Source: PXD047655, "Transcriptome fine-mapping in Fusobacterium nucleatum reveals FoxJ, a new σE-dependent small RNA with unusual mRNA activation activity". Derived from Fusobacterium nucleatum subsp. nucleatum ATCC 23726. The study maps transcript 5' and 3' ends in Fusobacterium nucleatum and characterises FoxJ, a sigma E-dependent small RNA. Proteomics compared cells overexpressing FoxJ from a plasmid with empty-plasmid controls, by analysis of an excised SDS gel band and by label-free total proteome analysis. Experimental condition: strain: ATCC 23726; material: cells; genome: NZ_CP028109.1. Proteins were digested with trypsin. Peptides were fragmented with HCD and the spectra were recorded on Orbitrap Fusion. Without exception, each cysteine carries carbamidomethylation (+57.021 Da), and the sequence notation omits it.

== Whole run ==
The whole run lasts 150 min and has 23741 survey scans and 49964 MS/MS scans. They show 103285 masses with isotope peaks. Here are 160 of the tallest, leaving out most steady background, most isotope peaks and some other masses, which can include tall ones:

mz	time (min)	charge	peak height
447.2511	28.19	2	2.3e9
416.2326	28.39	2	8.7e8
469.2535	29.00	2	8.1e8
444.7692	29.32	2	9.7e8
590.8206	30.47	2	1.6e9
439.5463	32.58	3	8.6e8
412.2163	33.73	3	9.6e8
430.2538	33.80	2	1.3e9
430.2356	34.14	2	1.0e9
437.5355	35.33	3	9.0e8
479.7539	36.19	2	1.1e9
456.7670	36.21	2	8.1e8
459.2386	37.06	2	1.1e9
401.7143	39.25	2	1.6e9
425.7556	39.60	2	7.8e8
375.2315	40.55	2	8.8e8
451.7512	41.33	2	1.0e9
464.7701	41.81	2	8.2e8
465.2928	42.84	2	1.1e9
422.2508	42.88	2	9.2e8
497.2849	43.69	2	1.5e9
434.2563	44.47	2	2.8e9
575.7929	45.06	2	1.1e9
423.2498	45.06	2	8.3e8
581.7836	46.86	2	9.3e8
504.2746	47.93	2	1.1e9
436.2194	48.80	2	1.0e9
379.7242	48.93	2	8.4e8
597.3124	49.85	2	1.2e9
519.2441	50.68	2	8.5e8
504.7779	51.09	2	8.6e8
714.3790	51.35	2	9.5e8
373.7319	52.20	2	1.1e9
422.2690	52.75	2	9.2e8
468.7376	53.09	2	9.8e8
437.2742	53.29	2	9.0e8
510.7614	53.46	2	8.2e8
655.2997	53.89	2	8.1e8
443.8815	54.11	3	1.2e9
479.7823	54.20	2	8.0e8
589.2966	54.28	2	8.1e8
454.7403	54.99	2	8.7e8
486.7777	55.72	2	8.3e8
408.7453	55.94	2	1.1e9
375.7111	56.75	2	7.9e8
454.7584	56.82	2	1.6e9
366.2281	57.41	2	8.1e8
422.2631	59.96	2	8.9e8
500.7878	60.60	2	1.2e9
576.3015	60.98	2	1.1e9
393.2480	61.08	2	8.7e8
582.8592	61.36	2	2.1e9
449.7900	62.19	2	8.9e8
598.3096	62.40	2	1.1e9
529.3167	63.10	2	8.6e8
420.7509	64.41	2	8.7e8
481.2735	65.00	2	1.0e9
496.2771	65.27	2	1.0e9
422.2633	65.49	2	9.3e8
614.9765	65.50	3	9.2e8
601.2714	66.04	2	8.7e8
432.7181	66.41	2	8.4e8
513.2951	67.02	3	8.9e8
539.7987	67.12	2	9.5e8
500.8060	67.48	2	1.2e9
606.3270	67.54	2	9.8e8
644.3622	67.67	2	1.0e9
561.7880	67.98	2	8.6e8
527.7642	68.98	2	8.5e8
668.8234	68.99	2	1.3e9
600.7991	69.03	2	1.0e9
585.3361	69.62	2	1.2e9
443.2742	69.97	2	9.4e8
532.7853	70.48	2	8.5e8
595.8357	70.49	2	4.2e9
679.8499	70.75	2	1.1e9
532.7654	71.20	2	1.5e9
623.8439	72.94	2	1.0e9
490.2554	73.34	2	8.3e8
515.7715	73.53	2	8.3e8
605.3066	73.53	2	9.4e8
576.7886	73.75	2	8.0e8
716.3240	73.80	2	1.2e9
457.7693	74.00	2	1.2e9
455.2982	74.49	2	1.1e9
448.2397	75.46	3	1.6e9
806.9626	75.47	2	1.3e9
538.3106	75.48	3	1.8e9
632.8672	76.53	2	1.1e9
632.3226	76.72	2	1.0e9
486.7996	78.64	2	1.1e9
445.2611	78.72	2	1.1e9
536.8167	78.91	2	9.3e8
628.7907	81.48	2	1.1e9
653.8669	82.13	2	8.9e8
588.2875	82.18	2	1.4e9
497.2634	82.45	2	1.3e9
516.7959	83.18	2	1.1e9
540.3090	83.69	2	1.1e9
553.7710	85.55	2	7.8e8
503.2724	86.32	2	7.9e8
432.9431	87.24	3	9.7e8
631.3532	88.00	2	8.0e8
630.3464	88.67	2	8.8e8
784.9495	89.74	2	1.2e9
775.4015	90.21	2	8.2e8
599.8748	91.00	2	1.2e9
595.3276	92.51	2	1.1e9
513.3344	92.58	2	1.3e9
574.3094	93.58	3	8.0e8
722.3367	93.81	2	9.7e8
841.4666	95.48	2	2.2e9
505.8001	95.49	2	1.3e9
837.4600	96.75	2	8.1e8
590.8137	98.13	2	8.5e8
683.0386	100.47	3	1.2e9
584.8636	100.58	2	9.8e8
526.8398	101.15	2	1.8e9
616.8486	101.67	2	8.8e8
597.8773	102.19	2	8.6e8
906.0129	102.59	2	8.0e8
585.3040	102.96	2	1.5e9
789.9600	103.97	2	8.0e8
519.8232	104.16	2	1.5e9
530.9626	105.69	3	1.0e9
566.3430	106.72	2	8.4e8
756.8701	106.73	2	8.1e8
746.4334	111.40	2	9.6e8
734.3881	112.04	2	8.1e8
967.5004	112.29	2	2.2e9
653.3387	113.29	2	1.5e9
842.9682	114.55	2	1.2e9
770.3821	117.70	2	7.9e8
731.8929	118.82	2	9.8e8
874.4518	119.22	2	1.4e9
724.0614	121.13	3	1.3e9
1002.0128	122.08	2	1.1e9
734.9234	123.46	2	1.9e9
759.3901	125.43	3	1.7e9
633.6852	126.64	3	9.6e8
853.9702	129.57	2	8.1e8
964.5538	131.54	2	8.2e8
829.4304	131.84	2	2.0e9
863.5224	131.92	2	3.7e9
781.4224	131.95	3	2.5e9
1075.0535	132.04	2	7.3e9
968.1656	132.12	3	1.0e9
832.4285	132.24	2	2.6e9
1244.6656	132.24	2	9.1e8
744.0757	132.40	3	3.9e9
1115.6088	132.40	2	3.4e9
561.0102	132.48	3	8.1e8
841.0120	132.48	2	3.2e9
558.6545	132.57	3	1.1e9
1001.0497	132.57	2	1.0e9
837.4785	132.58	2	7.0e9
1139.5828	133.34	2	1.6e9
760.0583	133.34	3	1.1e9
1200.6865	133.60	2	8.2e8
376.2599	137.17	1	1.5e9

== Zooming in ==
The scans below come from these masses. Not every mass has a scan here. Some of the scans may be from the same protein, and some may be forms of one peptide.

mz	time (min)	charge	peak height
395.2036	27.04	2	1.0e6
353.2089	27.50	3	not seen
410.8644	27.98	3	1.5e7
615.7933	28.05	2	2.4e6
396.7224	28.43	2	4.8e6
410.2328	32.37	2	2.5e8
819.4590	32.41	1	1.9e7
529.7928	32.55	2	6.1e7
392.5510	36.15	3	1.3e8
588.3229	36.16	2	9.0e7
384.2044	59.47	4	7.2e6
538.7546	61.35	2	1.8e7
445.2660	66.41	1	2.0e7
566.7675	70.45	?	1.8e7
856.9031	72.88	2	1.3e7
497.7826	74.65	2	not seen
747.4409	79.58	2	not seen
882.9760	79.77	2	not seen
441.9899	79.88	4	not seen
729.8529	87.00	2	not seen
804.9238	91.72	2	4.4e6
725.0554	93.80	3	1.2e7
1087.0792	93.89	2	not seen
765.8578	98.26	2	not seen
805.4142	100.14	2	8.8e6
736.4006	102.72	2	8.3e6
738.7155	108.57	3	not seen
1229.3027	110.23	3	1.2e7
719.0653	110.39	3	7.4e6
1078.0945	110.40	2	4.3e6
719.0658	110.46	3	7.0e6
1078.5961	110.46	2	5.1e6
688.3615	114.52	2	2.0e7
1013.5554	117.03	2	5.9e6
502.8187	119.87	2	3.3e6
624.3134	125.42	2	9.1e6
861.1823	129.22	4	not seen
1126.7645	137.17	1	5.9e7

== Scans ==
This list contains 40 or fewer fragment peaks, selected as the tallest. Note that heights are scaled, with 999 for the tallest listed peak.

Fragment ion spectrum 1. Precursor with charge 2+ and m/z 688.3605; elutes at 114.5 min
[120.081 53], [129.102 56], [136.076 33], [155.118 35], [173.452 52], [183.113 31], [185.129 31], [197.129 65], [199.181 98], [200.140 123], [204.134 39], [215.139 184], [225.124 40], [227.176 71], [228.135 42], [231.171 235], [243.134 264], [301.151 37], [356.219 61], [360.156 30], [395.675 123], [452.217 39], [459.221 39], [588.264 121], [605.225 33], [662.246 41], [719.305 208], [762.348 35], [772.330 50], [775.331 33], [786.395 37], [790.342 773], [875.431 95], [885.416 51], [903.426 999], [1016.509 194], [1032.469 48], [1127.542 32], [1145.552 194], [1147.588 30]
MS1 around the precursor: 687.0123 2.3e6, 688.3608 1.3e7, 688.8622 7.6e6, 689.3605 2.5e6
Proposed peptide: KGDSAEMAIIELV, probability 99%
Fragment ions:
  231.171 y(2)
  301.151 b(3)
  459.221 b(5)
  588.264 b(6)
  719.305 b(7)
  360.156 b(7) 2+
  790.342 b(8)
  395.675 b(8) 2+
  903.426 b(9)
  452.217 b(9) 2+
  1016.509 b(10)
  1145.552 b(11)
  772.330 b(8)-H2O
  885.416 b(9)-H2O
  1127.542 b(11)-H2O
  762.348 a(8)
  875.431 a(9)
  185.129 int(AI)
  199.181 int(II-CO)
  215.139 int(IE-CO)
  225.124 int(IE-H2O)
  227.176 int(II)
  243.134 int(IE)
  356.219 int(IIE)

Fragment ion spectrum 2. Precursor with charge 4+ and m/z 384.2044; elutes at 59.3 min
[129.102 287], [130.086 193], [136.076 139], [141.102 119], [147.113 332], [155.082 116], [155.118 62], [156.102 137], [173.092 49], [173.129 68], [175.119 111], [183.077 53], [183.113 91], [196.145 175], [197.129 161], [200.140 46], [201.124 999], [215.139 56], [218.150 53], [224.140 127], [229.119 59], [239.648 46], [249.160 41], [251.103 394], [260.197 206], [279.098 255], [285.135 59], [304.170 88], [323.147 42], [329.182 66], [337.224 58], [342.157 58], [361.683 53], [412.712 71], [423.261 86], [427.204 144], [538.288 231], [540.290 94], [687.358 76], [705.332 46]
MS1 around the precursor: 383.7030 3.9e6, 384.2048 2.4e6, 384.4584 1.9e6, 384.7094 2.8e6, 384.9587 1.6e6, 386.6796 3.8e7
Proposed peptide: no reliable match

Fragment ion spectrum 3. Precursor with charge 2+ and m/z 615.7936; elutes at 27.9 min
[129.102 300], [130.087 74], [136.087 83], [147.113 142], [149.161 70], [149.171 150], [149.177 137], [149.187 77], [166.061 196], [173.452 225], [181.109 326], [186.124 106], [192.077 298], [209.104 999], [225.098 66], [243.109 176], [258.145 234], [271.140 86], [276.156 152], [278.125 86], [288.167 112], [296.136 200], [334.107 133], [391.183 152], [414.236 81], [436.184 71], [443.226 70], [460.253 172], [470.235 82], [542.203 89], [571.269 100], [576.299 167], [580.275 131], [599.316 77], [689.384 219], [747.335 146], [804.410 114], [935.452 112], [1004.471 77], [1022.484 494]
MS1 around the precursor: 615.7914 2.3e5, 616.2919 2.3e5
Proposed peptide: AHSMDIGKDEK, probability 99%
Fragment ions:
  147.113 y(1)
  276.156 y(2)
  391.183 y(3)
  576.299 y(5)
  689.384 y(6)
  804.410 y(7)
  935.452 y(8)
  1022.484 y(9)
  580.275 y(10) 2+
  209.104 b(2)
  296.136 b(3)
  542.203 b(5)
  129.102 y(1)-H2O
  130.087 y(1)-NH3
  258.145 y(2)-H2O
  1004.471 y(9)-H2O
  571.269 y(10)-H2O 2+
  278.125 b(3)-H2O
  181.109 a(2)
  186.124 int(GK)
  225.098 int(HS)
  334.107 int(SMD)
  414.236 int(DIGK)

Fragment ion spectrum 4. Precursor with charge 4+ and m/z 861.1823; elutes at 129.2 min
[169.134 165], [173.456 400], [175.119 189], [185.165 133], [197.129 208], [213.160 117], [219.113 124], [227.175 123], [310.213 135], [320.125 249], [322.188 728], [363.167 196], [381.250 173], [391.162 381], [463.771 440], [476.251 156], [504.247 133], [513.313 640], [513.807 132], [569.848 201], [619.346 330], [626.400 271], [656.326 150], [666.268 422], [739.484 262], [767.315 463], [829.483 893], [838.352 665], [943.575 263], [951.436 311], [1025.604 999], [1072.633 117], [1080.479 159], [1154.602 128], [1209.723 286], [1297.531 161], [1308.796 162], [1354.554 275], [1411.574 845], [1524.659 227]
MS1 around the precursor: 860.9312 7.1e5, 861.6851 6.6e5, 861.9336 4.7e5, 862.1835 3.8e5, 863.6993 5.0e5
Proposed peptide: unassigned

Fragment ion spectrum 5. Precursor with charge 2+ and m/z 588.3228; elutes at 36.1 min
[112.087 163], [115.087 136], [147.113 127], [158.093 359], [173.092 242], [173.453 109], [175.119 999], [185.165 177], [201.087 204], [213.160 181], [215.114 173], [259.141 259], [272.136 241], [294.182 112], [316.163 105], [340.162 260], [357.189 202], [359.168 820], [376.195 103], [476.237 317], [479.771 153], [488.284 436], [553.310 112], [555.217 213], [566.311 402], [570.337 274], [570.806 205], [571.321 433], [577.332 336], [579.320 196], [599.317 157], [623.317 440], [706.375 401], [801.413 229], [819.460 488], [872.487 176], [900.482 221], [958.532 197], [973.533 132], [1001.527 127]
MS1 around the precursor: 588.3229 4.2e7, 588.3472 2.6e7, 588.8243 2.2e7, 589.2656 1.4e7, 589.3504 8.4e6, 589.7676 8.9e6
Proposed peptide: AERIETTVTR, probability 99%
Fragment ions:
  175.119 y(1)
  577.332 y(5)
  706.375 y(6)
  819.460 y(7)
  488.284 y(8) 2+
  201.087 b(2)
  357.189 b(3)
  599.317 b(5)
  801.413 b(7)
  900.482 b(8)
  1001.527 b(9)
  158.093 y(1)-NH3
  259.141 y(2)-NH3
  958.532 y(8)-NH3
  479.771 y(8)-NH3 2+
  340.162 b(3)-NH3
  173.092 a(2)
  571.321 a(5)
  872.487 a(8)
  973.533 a(9)
  579.320 precursor-H2O 2+
  112.087 Imm-R-NH3

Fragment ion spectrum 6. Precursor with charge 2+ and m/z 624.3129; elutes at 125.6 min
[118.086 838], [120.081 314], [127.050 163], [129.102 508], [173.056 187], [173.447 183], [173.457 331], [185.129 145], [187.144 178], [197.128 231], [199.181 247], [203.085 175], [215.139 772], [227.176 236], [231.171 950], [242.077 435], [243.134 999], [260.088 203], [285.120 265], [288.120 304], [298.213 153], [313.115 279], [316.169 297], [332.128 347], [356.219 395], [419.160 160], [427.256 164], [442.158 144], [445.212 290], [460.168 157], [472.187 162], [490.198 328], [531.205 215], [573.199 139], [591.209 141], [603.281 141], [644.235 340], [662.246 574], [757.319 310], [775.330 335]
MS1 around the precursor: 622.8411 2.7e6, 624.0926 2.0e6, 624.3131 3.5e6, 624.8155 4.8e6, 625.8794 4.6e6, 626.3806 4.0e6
Against scan 1, this peptide measures about 128.10 Da lighter. Shared peaks include scan 1's y(2). Moved by the same mass: that scan's b(3) to 173.056 (b(2) here), b(6) to 460.168 (b(5) here), b(7) to 591.209 (b(6) here), b(8) to 662.246 (b(7) here), b(9) to 775.330 (b(8) here).
Proposed peptide: GDSAEMAIIELV, probability 99%
Fragment ions:
  118.086 y(1)
  231.171 y(2)
  173.056 b(2)
  260.088 b(3)
  460.168 b(5)
  591.209 b(6)
  662.246 b(7)
  775.330 b(8)
  242.077 b(3)-H2O
  313.115 b(4)-H2O
  442.158 b(5)-H2O
  573.199 b(6)-H2O
  644.235 b(7)-H2O
  757.319 b(8)-H2O
  288.120 int(SAE)
  298.213 int(AII)
  316.169 int(MAI)
  332.128 int(AEM)
  356.219 int(IIE)
  419.160 int(SAEM)
  427.256 int(AIIE)
  445.212 int(EMAI)

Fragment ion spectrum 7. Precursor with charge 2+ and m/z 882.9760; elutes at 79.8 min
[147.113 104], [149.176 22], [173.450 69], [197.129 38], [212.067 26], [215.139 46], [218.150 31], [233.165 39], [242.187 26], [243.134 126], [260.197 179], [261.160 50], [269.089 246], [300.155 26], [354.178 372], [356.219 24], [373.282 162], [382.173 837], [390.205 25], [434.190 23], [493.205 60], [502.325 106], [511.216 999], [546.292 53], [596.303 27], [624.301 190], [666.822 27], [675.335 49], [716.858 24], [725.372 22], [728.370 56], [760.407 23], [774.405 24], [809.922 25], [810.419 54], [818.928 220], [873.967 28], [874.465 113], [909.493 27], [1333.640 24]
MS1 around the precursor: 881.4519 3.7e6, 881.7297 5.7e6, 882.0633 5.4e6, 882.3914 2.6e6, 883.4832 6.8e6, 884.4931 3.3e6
Proposed peptide: RNAFAFLRDEEVVAK, probability 90%
Fragment ions:
  147.113 y(1)
  218.150 y(2)
  546.292 b(9) 2+
  675.335 b(11) 2+
  774.405 b(13) 2+
  809.922 b(14) 2+
  666.822 b(11)-NH3 2+
  873.967 precursor-H2O 2+
  874.465 precursor-NH3 2+

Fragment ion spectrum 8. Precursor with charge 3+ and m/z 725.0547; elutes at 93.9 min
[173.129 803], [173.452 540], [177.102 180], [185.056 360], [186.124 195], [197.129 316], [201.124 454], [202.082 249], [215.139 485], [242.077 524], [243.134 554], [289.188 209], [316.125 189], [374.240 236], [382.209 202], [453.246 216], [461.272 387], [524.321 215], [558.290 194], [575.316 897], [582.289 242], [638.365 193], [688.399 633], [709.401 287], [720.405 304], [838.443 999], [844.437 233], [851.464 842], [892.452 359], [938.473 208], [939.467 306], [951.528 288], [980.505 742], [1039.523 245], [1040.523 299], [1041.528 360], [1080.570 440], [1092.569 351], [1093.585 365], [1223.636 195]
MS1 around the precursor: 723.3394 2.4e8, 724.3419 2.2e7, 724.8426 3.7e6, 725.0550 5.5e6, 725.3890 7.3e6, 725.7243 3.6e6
Proposed peptide: AGKPVANAEIEIEYLNSNIK, probability 99%
Fragment ions:
  374.240 y(3)
  461.272 y(4)
  575.316 y(5)
  688.399 y(6)
  851.464 y(7)
  980.505 y(8)
  1093.585 y(9)
  524.321 b(6)
  638.365 b(7)
  709.401 b(8)
  838.443 b(9)
  951.528 b(10)
  1080.570 b(11)
  558.290 y(5)-NH3
  186.124 int(GK)
  197.129 int(PV)
  202.082 int(NS)
  215.139 int(EI-CO)
  243.134 int(EI)
  316.125 int(NSN)
  382.209 int(PVAN)
  453.246 int(PVANA)
  582.289 int(PVANAE)

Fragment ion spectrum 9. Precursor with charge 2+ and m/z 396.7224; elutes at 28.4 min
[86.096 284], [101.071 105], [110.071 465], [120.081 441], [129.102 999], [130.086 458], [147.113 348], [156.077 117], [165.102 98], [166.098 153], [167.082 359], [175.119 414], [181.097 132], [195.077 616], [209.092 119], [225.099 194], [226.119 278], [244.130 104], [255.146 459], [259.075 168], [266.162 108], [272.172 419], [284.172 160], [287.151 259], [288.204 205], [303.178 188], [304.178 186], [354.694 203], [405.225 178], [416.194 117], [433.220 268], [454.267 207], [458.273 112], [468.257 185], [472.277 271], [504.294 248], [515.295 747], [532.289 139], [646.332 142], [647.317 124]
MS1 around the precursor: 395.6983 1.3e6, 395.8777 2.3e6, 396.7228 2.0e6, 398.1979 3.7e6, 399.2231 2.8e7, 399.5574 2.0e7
Proposed peptide: TIRSGMK, probability 95%
Fragment ions:
  147.113 y(1)
  458.273 b(4)
  515.295 b(5)
  646.332 b(6)
  129.102 y(1)-H2O
  130.086 y(1)-NH3
  86.096 Imm-L/I

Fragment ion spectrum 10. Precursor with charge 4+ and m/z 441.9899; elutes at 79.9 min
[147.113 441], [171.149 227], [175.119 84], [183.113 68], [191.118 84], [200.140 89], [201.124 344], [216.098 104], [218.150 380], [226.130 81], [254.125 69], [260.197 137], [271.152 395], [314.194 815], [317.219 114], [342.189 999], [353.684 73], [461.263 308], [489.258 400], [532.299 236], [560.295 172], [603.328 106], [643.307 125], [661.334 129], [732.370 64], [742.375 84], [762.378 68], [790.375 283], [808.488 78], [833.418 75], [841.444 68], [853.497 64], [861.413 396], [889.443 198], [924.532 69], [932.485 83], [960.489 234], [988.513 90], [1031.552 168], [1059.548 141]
Proposed peptide: RNAFAFLRDEEVVAK, probability 99%
Fragment ions:
  147.113 y(1)
  218.150 y(2)
  317.219 y(3)
  603.328 y(10) 2+
  271.152 b(2)
  342.189 b(3)
  489.258 b(4)
  560.295 b(5)
  200.140 y(2)-H2O
  201.124 y(2)-NH3
  254.125 b(2)-NH3
  314.194 a(3)
  461.263 a(4)
  532.299 a(5)

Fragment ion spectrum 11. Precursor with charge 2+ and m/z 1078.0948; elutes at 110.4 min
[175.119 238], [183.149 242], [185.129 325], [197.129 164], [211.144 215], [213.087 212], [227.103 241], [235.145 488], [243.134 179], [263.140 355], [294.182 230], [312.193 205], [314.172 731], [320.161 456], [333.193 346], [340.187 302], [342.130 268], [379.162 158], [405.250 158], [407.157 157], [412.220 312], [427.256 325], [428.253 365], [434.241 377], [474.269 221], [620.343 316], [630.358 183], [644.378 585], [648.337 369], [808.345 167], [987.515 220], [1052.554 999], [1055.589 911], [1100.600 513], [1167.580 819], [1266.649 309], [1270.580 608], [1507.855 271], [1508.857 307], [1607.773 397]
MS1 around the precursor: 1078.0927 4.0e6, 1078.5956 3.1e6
Proposed peptide: KLAN(deam)GYPEIIPLSNPITWK, probability 85%
Fragment ions:
  333.193 y(2)
  434.241 y(3)
  644.378 y(5)
  1055.589 y(9)
  1507.855 y(13)
  428.253 b(4)
  648.337 b(6)
  987.515 b(9)
  1100.600 b(10)
  620.343 a(6)
  294.182 int(PIT-H2O)
  312.193 int(PIT)
  340.187 int(PEI)
  407.157 int(AN(deam)GY)
  412.220 int(PLSN)
  1508.857 y(13) M+1

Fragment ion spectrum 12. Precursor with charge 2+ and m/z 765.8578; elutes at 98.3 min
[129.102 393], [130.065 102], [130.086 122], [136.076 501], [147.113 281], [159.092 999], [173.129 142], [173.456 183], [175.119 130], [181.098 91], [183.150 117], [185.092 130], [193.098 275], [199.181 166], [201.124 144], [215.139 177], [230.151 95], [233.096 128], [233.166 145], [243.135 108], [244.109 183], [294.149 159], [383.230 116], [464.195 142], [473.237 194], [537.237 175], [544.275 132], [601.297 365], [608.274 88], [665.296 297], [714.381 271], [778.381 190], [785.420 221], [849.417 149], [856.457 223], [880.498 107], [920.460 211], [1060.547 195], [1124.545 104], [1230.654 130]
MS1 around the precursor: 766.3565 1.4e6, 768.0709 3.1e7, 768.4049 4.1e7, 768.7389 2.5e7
Proposed peptide: GYWGFAALGAGGEM(ox)K, probability 98%
Fragment ions:
  147.113 y(1)
  294.149 y(2)
  537.237 y(5)
  608.274 y(6)
  665.296 y(7)
  778.381 y(8)
  849.417 y(9)
  920.460 y(10)
  1124.545 y(12)
  464.195 b(4)
  129.102 y(1)-H2O
  130.086 y(1)-NH3
  230.151 y(2)-CH4SO
  473.237 y(5)-CH4SO
  544.275 y(6)-CH4SO
  601.297 y(7)-CH4SO
  714.381 y(8)-CH4SO
  785.420 y(9)-CH4SO
  856.457 y(10)-CH4SO
  1060.547 y(12)-CH4SO
  193.098 a(2)
  244.109 int(WG)
  136.076 Imm-Y
  159.092 Imm-W

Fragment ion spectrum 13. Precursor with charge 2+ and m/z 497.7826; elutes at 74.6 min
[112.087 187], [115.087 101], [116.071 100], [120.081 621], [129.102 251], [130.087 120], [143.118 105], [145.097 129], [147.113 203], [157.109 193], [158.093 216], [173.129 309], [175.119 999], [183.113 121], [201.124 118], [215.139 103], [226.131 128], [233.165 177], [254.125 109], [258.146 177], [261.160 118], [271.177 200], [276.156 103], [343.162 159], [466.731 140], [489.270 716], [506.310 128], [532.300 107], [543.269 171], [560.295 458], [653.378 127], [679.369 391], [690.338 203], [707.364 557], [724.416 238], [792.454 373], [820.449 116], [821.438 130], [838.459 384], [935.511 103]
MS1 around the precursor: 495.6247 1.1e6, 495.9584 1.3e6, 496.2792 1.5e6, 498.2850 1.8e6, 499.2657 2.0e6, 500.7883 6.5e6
Proposed peptide: RNAFAFLR, probability 99%
Fragment ions:
  175.119 y(1)
  506.310 y(4)
  653.378 y(5)
  724.416 y(6)
  838.459 y(7)
  560.295 b(5)
  707.364 b(6)
  820.449 b(7)
  157.109 y(1)-H2O
  158.093 y(1)-NH3
  271.177 y(2)-NH3
  821.438 y(7)-NH3
  254.125 b(2)-NH3
  543.269 b(5)-NH3
  690.338 b(6)-NH3
  532.300 a(5)
  679.369 a(6)
  792.454 a(7)
  489.270 precursor-NH3 2+
  233.165 int(FL-CO)
  261.160 int(FL)
  112.087 Imm-R-NH3
  120.081 Imm-F

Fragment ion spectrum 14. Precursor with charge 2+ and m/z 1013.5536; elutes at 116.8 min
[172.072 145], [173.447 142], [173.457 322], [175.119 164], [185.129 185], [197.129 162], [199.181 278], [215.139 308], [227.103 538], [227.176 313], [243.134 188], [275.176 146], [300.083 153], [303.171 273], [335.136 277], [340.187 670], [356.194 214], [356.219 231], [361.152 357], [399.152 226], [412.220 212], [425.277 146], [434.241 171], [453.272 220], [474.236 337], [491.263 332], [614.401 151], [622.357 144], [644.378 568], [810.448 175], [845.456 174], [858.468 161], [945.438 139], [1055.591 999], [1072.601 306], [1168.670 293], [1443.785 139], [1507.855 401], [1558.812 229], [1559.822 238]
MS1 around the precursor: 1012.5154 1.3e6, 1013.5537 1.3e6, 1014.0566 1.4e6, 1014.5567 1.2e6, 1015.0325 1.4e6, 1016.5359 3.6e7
Against scan 11, this peptide measures about 129.08 Da lighter. Recurring here: scan 11's y(3), y(5), y(9) and y(13).
Proposed peptide: LANGYPEIIPLSNPITWK, probability 90%
Fragment ions:
  434.241 y(3)
  644.378 y(5)
  845.456 y(7)
  1055.591 y(9)
  1168.670 y(10)
  1507.855 y(13)
  185.129 b(2)
  356.194 b(4)
  335.136 int(NGY)
  340.187 int(PEI)
  356.219 int(EII)
  412.220 int(PLSN)
  453.272 int(PEII)
  622.357 int(PLSNPI)

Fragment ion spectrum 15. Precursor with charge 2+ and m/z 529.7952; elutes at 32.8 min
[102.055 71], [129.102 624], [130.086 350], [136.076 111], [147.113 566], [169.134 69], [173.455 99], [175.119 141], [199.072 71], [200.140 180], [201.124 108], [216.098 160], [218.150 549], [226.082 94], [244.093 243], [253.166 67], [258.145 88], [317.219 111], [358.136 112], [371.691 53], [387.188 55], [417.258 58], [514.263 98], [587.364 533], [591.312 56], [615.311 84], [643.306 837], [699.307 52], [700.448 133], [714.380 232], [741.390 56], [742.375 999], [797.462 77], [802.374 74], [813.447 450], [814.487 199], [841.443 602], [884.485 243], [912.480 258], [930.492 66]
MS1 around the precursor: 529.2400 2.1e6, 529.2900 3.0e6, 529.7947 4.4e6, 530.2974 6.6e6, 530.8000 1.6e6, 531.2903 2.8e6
Against scan 10, the neutral mass is about 706.35 Da lighter. The peaks in common include scan 10's y(1), y(2) and y(3).
Proposed peptide: LRDEEVVAK, probability 99%
Fragment ions:
  147.113 y(1)
  218.150 y(2)
  317.219 y(3)
  514.263 b(4)
  643.306 b(5)
  742.375 b(6)
  371.691 b(6) 2+
  841.443 b(7)
  912.480 b(8)
  129.102 y(1)-H2O
  130.086 y(1)-NH3
  200.140 y(2)-H2O
  201.124 y(2)-NH3
  253.166 b(2)-NH3
  615.311 a(5)
  714.380 a(6)
  813.447 a(7)
  884.485 a(8)
  102.055 Imm-E

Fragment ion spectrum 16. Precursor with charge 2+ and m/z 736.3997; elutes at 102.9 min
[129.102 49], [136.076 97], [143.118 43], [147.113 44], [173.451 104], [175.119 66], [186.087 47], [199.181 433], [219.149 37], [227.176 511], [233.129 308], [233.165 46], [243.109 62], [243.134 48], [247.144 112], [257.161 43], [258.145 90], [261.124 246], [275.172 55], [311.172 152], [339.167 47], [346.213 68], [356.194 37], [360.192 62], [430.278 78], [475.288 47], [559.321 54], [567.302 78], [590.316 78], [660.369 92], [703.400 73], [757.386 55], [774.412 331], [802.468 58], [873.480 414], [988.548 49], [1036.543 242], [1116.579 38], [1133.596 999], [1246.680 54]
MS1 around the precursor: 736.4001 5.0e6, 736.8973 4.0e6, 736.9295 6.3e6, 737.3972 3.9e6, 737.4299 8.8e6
Proposed peptide: QGGIQWVIDTVQK, probability 90%
Fragment ions:
  147.113 y(1)
  275.172 y(2)
  475.288 y(4)
  590.316 y(5)
  703.400 y(6)
  802.468 y(7)
  988.548 y(8)
  186.087 b(2)
  243.109 b(3)
  356.194 b(4)
  129.102 y(1)-H2O
  257.161 y(2)-H2O
  258.145 y(2)-NH3
  339.167 b(4)-NH3
Another precursor seems to contribute: LLIPYVNTEIAAR (2+), giving y(1) 175.119, b(2) 227.176, y(4) 430.278, y(5) 559.321, y(6) 660.369, y(7) 774.412, y(8) 873.480, y(9) 1036.543, y(10) 1133.596, y(11) 1246.680

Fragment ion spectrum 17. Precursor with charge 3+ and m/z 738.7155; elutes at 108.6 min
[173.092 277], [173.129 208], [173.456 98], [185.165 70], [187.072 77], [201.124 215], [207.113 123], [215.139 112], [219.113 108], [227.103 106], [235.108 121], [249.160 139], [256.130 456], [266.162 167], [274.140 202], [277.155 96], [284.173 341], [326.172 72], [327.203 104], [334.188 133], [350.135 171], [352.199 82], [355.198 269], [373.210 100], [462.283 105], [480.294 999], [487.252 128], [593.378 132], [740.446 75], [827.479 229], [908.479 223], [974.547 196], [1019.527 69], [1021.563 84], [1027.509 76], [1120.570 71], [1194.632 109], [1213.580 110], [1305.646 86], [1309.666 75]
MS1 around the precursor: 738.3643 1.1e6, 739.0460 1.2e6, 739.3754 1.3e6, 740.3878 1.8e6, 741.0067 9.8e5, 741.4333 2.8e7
Proposed peptide: TATVIYADANGYFSFIPVHK, probability 99%
Fragment ions:
  284.173 y(2)
  480.294 y(4)
  593.378 y(5)
  740.446 y(6)
  827.479 y(7)
  974.547 y(8)
  1194.632 y(10)
  173.092 b(2)
  274.140 b(3)
  373.210 b(4)
  266.162 y(2)-H2O
  462.283 y(4)-H2O
  256.130 b(3)-H2O
  355.198 b(4)-H2O
  173.129 int(TV-CO)
  187.072 int(AD)
  201.124 int(TV)
  207.113 int(YA-CO)
  235.108 int(YA)
  249.160 int(IY-CO)
  277.155 int(IY)
  334.188 int(PVH)
  350.135 int(YAD)

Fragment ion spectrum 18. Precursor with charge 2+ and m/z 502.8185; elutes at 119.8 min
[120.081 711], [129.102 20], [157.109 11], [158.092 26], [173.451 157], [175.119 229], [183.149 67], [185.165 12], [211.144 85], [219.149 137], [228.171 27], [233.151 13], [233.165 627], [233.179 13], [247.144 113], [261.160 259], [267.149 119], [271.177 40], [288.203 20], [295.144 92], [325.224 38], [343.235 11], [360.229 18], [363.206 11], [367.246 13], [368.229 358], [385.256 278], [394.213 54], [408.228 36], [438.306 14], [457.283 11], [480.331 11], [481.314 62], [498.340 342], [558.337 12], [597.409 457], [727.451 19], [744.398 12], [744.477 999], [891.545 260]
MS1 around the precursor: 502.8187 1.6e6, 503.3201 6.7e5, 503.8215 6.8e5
Proposed peptide: IFFVLPLR, probability 99%
Fragment ions:
  175.119 y(1)
  288.203 y(2)
  385.256 y(3)
  498.340 y(4)
  597.409 y(5)
  744.477 y(6)
  891.545 y(7)
  261.160 b(2)
  408.228 b(3)
  157.109 y(1)-H2O
  158.092 y(1)-NH3
  271.177 y(2)-NH3
  367.246 y(3)-H2O
  368.229 y(3)-NH3
  480.331 y(4)-H2O
  481.314 y(4)-NH3
  727.451 y(6)-NH3
  233.165 a(2)
  183.149 int(LP-CO)
  211.144 int(LP)
  219.149 int(FV-CO)
  247.144 int(FV)
  267.149 int(FF-CO)
  295.144 int(FF)
  360.229 int(FVL)
  394.213 int(FFV)
  457.283 int(FVLP)
  120.081 Imm-F

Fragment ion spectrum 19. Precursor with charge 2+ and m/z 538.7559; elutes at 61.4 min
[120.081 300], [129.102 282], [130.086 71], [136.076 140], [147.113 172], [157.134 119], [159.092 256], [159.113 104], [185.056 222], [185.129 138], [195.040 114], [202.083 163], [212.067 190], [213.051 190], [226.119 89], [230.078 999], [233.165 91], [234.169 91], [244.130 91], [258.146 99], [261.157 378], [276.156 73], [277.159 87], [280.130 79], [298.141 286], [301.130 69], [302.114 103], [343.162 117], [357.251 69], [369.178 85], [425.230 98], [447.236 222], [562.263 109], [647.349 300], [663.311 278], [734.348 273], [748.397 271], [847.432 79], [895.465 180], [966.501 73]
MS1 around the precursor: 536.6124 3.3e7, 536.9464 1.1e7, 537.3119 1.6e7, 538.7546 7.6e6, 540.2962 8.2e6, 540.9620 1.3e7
Proposed peptide: DNLATDWNK, probability 99%
Fragment ions:
  147.113 y(1)
  261.157 y(2)
  447.236 y(3)
  562.263 y(4)
  663.311 y(5)
  734.348 y(6)
  847.432 y(7)
  230.078 b(2)
  343.162 b(3)
  129.102 y(1)-H2O
  130.086 y(1)-NH3
  244.130 y(2)-NH3
  212.067 b(2)-H2O
  213.051 b(2)-NH3
  202.083 a(2)
  157.134 int(LA-CO)
  185.129 int(LA)
  301.130 int(WN)
  302.114 int(DW)
  159.092 Imm-W

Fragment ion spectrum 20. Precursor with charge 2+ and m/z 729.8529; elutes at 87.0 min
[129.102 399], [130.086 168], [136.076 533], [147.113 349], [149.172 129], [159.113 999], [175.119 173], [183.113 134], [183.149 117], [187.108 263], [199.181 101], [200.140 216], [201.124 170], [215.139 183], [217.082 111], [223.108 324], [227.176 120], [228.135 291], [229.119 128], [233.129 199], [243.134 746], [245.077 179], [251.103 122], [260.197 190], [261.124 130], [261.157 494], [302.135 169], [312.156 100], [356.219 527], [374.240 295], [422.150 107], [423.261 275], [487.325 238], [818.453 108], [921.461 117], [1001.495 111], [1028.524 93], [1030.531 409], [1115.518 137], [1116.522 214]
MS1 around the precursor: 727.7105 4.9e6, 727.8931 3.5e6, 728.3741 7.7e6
Proposed peptide: SVDEANCFIYLK, probability 99%
Fragment ions:
  147.113 y(1)
  260.197 y(2)
  423.261 y(3)
  1028.524 y(8)
  187.108 b(2)
  302.135 b(3)
  129.102 y(1)-H2O
  130.086 y(1)-NH3
  159.113 a(2)
  422.150 int(NCF)
  136.076 Imm-Y

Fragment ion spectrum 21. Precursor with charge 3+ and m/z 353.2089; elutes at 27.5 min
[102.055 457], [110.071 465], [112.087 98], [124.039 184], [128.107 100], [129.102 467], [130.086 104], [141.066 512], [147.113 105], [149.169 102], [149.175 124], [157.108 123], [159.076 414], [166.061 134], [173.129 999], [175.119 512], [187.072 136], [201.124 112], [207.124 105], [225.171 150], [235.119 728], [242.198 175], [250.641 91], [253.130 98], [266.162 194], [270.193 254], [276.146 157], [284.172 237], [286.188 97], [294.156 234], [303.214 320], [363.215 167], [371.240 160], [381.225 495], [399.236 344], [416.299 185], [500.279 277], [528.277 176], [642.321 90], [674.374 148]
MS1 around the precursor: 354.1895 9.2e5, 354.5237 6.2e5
Proposed peptide: RIEENIKR, probability 99%
Fragment ions:
  175.119 y(1)
  303.214 y(2)
  416.299 y(3)
  270.193 b(2)
  399.236 b(3)
  528.277 b(4)
  642.321 b(5)
  157.108 y(1)-H2O
  286.188 y(2)-NH3
  381.225 b(3)-H2O
  242.198 a(2)
  371.240 a(3)
  102.055 Imm-E
  112.087 Imm-R-NH3

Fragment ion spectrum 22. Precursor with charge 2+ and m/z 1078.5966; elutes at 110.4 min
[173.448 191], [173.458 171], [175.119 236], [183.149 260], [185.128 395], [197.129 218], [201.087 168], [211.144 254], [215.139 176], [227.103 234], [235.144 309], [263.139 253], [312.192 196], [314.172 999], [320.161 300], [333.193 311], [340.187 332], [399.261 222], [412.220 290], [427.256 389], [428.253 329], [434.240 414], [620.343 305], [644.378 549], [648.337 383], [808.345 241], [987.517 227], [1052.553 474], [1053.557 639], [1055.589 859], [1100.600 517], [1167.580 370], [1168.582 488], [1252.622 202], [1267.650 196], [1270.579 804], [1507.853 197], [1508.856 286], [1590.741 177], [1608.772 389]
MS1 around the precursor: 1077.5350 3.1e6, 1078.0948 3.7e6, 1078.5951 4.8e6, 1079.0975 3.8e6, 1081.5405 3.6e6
Proposed peptide: KLAN(deam)GYPEIIPLSNPITWK at M+1, probability 70%
Fragment ions:
  333.193 y(2)
  434.240 y(3)
  644.378 y(5)
  1055.589 y(9)
  1507.853 y(13)
  428.253 b(4)
  648.337 b(6)
  987.517 b(9)
  1100.600 b(10)
  620.343 a(6)
  312.192 int(PIT)
  340.187 int(PEI)
  412.220 int(PLSN)
  1508.856 y(13) M+1

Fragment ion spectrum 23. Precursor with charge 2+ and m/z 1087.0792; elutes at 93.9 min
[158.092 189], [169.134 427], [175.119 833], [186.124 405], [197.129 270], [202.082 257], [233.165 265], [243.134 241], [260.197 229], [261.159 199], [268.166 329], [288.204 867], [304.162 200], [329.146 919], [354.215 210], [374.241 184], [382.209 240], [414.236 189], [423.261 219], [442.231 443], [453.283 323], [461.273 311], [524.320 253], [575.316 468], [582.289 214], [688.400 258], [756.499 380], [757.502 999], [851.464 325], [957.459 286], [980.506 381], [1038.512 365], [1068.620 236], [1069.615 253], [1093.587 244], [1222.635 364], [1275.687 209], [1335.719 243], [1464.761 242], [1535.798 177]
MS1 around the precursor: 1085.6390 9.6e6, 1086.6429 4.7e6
Same neutral mass as scan 8, at another charge and at about the same time. The peaks in common include that scan's b(6), y(3), y(4), y(5), y(6), y(7), y(8) and y(9).
Proposed peptide: AGKPVANAEIEIEYLNSNIK, probability 99%
Fragment ions:
  260.197 y(2)
  374.241 y(3)
  461.273 y(4)
  575.316 y(5)
  688.400 y(6)
  851.464 y(7)
  980.506 y(8)
  1093.587 y(9)
  1222.635 y(10)
  1335.719 y(11)
  1464.761 y(12)
  1535.798 y(13)
  354.215 b(4)
  453.283 b(5)
  524.320 b(6)
  268.166 int(PVA)
  382.209 int(PVAN)
  582.289 int(PVANAE)

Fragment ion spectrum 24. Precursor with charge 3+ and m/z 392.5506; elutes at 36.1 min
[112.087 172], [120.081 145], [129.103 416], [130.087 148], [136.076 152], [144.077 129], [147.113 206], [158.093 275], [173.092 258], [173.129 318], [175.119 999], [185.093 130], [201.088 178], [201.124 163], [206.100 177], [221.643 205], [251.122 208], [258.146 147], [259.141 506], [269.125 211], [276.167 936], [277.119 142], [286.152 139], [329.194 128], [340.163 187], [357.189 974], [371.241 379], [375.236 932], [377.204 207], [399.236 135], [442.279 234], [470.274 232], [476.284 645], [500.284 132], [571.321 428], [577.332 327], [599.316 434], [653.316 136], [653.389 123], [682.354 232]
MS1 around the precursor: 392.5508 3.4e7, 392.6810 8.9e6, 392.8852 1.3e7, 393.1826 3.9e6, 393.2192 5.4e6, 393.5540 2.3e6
Same neutral mass as scan 5, in a different charge state and at about the same time. Shared peaks include that scan's b(2), b(3), b(5), y(1) and y(5).
Proposed peptide: AERIETTVTR, probability 99%
Fragment ions:
  175.119 y(1)
  276.167 y(2)
  375.236 y(3)
  476.284 y(4)
  577.332 y(5)
  201.088 b(2)
  357.189 b(3)
  470.274 b(4)
  599.316 b(5)
  158.093 y(1)-NH3
  259.141 y(2)-NH3
  340.163 b(3)-NH3
  682.354 b(6)-H2O
  173.092 a(2)
  329.194 a(3)
  442.279 a(4)
  571.321 a(5)
  173.129 int(TV-CO)
  201.124 int(TV)
  286.152 int(ER)
  399.236 int(ERI)
  500.284 int(RIET)
  112.087 Imm-R-NH3

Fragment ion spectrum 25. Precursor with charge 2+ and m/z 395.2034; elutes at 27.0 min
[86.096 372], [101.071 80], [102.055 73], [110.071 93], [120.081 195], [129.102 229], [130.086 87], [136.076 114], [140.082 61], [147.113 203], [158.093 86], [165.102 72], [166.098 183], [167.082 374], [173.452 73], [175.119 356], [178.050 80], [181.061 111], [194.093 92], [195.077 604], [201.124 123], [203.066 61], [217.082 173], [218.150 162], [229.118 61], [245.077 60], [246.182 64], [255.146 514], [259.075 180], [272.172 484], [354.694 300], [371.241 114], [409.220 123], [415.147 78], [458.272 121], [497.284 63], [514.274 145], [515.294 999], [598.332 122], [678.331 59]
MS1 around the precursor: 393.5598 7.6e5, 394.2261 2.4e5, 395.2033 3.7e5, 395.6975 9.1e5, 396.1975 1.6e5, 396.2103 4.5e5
Relative to scan 15, the neutral mass is about 269.18 Da lighter. Recurring here: scan 15's y(1) and y(2). Moved by the same mass: scan 15's b(4) to 245.077 (b(2) here).
Proposed peptide: DEEVVAK, probability 90%
Fragment ions:
  147.113 y(1)
  218.150 y(2)
  245.077 b(2)
  129.102 y(1)-H2O
  130.086 y(1)-NH3
  201.124 y(2)-NH3
  217.082 a(2)
  102.055 Imm-E

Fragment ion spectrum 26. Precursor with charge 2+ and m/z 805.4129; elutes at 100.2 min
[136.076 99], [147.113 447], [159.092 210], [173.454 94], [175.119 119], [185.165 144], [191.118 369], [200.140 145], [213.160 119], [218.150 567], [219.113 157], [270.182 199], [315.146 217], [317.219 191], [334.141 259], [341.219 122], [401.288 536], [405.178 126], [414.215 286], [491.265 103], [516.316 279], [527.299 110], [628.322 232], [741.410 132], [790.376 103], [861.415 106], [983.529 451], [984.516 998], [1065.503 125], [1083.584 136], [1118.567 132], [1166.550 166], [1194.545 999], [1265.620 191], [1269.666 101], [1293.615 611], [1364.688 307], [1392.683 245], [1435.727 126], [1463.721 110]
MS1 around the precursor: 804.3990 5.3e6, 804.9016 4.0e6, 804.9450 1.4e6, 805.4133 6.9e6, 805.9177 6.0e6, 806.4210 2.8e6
Compared with scan 10, the neutral mass is about 155.12 Da lighter. The peaks in common include scan 10's y(1), y(2) and y(3). Moved by the same mass: that scan's b(4) to 334.141 (b(3) here), b(5) to 405.178 (b(4) here).
Proposed peptide: N(deam)AFAFLRDEEVVAK, probability 98%
Fragment ions:
  147.113 y(1)
  218.150 y(2)
  317.219 y(3)
  334.141 b(3)
  405.178 b(4)
  1065.503 b(9)
  1194.545 b(10)
  1293.615 b(11)
  1392.683 b(12)
  1463.721 b(13)
  200.140 y(2)-H2O
  1166.550 a(10)
  1265.620 a(11)
  1364.688 a(12)
  1435.727 a(13)
  270.182 int(VVA)

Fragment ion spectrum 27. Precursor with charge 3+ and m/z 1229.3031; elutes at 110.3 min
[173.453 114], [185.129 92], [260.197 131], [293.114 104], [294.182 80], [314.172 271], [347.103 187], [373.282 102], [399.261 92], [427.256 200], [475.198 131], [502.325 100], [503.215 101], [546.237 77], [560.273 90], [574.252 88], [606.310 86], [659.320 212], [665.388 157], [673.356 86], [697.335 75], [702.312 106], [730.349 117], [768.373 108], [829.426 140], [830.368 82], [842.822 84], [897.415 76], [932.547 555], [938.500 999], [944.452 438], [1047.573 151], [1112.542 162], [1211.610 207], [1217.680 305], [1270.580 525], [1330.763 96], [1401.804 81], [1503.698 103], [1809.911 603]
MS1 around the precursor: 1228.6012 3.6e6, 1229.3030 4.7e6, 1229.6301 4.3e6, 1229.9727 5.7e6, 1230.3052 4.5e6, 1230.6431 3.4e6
Proposed peptide: no reliable match

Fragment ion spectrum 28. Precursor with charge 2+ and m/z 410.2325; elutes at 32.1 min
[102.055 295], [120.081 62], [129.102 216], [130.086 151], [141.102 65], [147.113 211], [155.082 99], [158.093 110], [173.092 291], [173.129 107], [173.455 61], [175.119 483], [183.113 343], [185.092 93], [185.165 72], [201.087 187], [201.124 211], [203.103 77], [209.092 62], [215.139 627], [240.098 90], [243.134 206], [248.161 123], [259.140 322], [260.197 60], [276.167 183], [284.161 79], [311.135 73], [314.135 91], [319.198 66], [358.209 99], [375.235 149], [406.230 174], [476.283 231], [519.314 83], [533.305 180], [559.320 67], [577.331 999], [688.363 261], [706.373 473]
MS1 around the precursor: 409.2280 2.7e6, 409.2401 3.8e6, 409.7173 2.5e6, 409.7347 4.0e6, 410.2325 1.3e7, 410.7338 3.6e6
Relative to scan 24, this peptide measures about 356.18 Da lighter. The peaks in common include that scan's y(1), y(2), y(3), y(4) and y(5). Shifted by that mass: scan 24's b(5) to 243.134 (b(2) here).
Proposed peptide: IETTVTR, probability 99%
Fragment ions:
  175.119 y(1)
  276.167 y(2)
  375.235 y(3)
  476.283 y(4)
  577.331 y(5)
  706.373 y(6)
  243.134 b(2)
  158.093 y(1)-NH3
  259.140 y(2)-NH3
  358.209 y(3)-NH3
  559.320 y(5)-H2O
  688.363 y(6)-H2O
  215.139 a(2)
  173.129 int(TV-CO)
  183.113 int(TV-H2O)
  185.092 int(TT-H2O)
  201.124 int(TV)
  203.103 int(TT)
  102.055 Imm-E

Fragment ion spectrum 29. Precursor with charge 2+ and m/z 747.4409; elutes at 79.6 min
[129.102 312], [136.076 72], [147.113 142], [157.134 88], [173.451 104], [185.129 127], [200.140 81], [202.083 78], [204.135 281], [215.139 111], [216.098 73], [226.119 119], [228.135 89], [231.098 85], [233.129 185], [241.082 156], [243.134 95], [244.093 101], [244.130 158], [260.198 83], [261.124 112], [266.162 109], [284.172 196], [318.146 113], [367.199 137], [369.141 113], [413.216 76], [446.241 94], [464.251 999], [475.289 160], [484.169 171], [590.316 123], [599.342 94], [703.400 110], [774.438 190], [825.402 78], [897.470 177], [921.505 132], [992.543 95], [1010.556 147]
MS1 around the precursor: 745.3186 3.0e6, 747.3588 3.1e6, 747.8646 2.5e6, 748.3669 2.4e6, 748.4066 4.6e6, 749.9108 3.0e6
Proposed peptide: no confident match

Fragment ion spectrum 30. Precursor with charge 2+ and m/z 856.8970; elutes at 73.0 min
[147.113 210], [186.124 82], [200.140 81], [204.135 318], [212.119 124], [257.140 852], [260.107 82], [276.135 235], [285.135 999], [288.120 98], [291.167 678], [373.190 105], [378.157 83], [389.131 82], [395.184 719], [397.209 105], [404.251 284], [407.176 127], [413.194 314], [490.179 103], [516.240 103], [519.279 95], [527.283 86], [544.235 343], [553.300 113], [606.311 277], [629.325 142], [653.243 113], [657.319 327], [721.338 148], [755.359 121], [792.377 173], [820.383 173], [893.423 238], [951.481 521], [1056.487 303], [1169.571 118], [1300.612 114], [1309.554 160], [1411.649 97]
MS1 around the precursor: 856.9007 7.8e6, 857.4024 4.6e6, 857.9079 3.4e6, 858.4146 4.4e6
Proposed peptide: HFQMIYTADSDISGK, probability 99%
Fragment ions:
  147.113 y(1)
  204.135 y(2)
  291.167 y(3)
  404.251 y(4)
  519.279 y(5)
  606.311 y(6)
  721.338 y(7)
  792.377 y(8)
  893.423 y(9)
  1056.487 y(10)
  1169.571 y(11)
  1300.612 y(12)
  285.135 b(2)
  413.194 b(3)
  544.235 b(4)
  657.319 b(5)
  820.383 b(6)
  1309.554 b(11)
  186.124 y(2)-H2O
  1411.649 y(13)-NH3
  395.184 b(3)-H2O
  257.140 a(2)
  516.240 a(4)
  629.325 a(5)
  260.107 int(QM)
  276.135 int(FQ)
  288.120 int(TAD)
  373.190 int(QMI)
  389.131 int(ADSD)
  407.176 int(FQM)

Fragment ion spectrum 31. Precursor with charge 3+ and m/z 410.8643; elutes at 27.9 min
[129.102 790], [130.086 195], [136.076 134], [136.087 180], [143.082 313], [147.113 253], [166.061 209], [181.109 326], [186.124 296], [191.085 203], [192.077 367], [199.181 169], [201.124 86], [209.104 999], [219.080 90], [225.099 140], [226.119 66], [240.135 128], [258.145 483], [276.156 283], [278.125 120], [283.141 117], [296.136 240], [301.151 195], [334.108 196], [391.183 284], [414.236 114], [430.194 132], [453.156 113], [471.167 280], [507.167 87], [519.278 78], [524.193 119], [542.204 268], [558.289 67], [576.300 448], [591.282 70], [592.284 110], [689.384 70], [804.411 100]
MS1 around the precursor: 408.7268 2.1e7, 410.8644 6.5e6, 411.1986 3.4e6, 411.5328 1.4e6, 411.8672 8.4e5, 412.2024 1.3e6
The same neutral mass as scan 3, at another charge and at about the same time. Recurring here: that scan's b(3), b(5), y(1), y(2), y(3), y(5), y(6) and y(7).
Proposed peptide: AHSMDIGKDEK, probability 99%
Fragment ions:
  147.113 y(1)
  276.156 y(2)
  391.183 y(3)
  519.278 y(4)
  576.300 y(5)
  689.384 y(6)
  804.411 y(7)
  209.104 b(2)
  296.136 b(3)
  542.204 b(5)
  129.102 y(1)-H2O
  130.086 y(1)-NH3
  258.145 y(2)-H2O
  558.289 y(5)-H2O
  278.125 b(3)-H2O
  524.193 b(5)-H2O
  181.109 a(2)
  186.124 int(GK)
  191.085 int(SM-CO)
  219.080 int(SM)
  225.099 int(HS)
  301.151 int(GKD)
  334.108 int(SMD)
  414.236 int(DIGK)
  430.194 int(GKDE)
  471.167 int(HSMD)

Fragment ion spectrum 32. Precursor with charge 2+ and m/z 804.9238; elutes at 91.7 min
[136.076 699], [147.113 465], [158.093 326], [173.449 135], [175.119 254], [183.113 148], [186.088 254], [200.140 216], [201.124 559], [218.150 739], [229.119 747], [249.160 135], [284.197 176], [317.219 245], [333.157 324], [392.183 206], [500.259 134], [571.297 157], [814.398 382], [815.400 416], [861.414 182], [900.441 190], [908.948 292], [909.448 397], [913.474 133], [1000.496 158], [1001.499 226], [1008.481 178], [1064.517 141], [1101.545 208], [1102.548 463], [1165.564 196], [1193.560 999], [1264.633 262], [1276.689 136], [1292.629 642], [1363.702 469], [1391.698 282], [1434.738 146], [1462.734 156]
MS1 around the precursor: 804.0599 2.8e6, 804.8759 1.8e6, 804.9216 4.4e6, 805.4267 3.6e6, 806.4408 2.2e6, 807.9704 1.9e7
Relative to scan 26, this peptide measures about 0.98 Da lighter. Shared peaks include that scan's y(1), y(2) and y(3). Shifted by that mass: scan 26's b(3) to 333.157, b(9) to 1064.517, b(10) to 1193.560, b(11) to 1292.629, b(12) to 1391.698.
Proposed peptide: NAFAFLRDEEVVAK, probability 99%
Fragment ions:
  147.113 y(1)
  218.150 y(2)
  317.219 y(3)
  1276.689 y(11)
  186.088 b(2)
  333.157 b(3)
  1064.517 b(9)
  1193.560 b(10)
  1292.629 b(11)
  1391.698 b(12)
  1462.734 b(13)
  200.140 y(2)-H2O
  201.124 y(2)-NH3
  158.093 a(2)
  1165.564 a(10)
  1264.633 a(11)
  1363.702 a(12)
  1434.738 a(13)
  229.119 int(EV)

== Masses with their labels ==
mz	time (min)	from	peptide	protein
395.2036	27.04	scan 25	DEEVVAK	rplQ
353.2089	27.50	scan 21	RIEENIKR	cas3
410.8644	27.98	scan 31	AHSMDIGKDEK	DUF4198 domain-containing protein (D5REI8)
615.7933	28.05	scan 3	AHSMDIGKDEK	DUF4198 domain-containing protein (D5REI8)
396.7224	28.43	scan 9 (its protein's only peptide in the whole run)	TIRSGMK	Autotransporter-associated N-terminal domain-containing protein (A0A3P1VL18) (rests on one peptide)
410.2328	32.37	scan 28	IETTVTR	rplQ
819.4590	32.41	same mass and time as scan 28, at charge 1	IETTVTR	rplQ
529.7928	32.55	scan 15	LRDEEVVAK	rplQ
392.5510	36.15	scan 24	AERIETTVTR	rplQ
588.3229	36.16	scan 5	AERIETTVTR	rplQ
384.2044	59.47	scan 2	unknown	-
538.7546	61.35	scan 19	DNLATDWNK	DUF4198 domain-containing protein (D5REI8)
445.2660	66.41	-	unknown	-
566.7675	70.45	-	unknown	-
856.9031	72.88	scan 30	HFQMIYTADSDISGK	DUF4198 domain-containing protein (D5REI8)
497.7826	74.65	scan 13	RNAFAFLR	rplQ
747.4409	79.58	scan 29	unknown	-
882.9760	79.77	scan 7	RNAFAFLRDEEVVAK	rplQ
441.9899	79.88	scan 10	RNAFAFLRDEEVVAK	rplQ
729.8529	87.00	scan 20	SVDEANCFIYLK	cas3
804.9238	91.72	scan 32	NAFAFLRDEEVVAK	rplQ
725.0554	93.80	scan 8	AGKPVANAEIEIEYLNSNIK	DUF4198 domain-containing protein (D5REI8)
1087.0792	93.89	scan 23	AGKPVANAEIEIEYLNSNIK	DUF4198 domain-containing protein (D5REI8)
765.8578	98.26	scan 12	GYWGFAALGAGGEM(ox)K	DUF4198 domain-containing protein (D5REI8)
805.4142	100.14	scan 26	N(deam)AFAFLRDEEVVAK	rplQ
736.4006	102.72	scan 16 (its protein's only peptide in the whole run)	QGGIQWVIDTVQK	Na+/H+ antiporter family protein (D5RDA4) (rests on one peptide)
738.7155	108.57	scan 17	TATVIYADANGYFSFIPVHK	DUF4198 domain-containing protein (D5REI8)
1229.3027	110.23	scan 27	unknown	-
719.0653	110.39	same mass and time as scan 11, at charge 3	KLAN(deam)GYPEIIPLSNPITWK	DUF4198 domain-containing protein (D5REI8)
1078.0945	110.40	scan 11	KLAN(deam)GYPEIIPLSNPITWK	DUF4198 domain-containing protein (D5REI8)
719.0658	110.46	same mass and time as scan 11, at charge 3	KLAN(deam)GYPEIIPLSNPITWK	DUF4198 domain-containing protein (D5REI8)
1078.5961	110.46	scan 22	KLAN(deam)GYPEIIPLSNPITWK at M+1 (uncertain)	DUF4198 domain-containing protein (D5REI8), if the peptide is right
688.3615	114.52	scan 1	KGDSAEMAIIELV	rplQ
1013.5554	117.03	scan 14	LANGYPEIIPLSNPITWK	DUF4198 domain-containing protein (D5REI8)
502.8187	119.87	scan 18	IFFVLPLR	cas3
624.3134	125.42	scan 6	GDSAEMAIIELV	rplQ
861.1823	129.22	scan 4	unknown	-
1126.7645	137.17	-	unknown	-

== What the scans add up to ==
- Scans 1, 5, 6, 7, 10, 13, 15, 24, 25, 26, 28 and 32: 9 peptides of Large ribosomal subunit protein bL17 (rplQ, Q8RE45). These scans cover residues 31-40, 64-78 and 104-116 of its 116 residues.
- Scans 3, 8, 11, 12, 14, 17, 19, 23, 30 and 31: 8 peptides of DUF4198 domain-containing protein (HMPREF0397_1623, D5REI8). These scans cover residues 22-36, 54-64, 148-175, 187-206 and 219-253 of its 270 residues. Scan 22 may belong here too.
- Scans 18, 20 and 21: 3 peptides of CRISPR-associated helicase Cas3 (cas3, D5RD27). These scans cover residues 66-73, 259-266 and 581-592 of its 812 residues.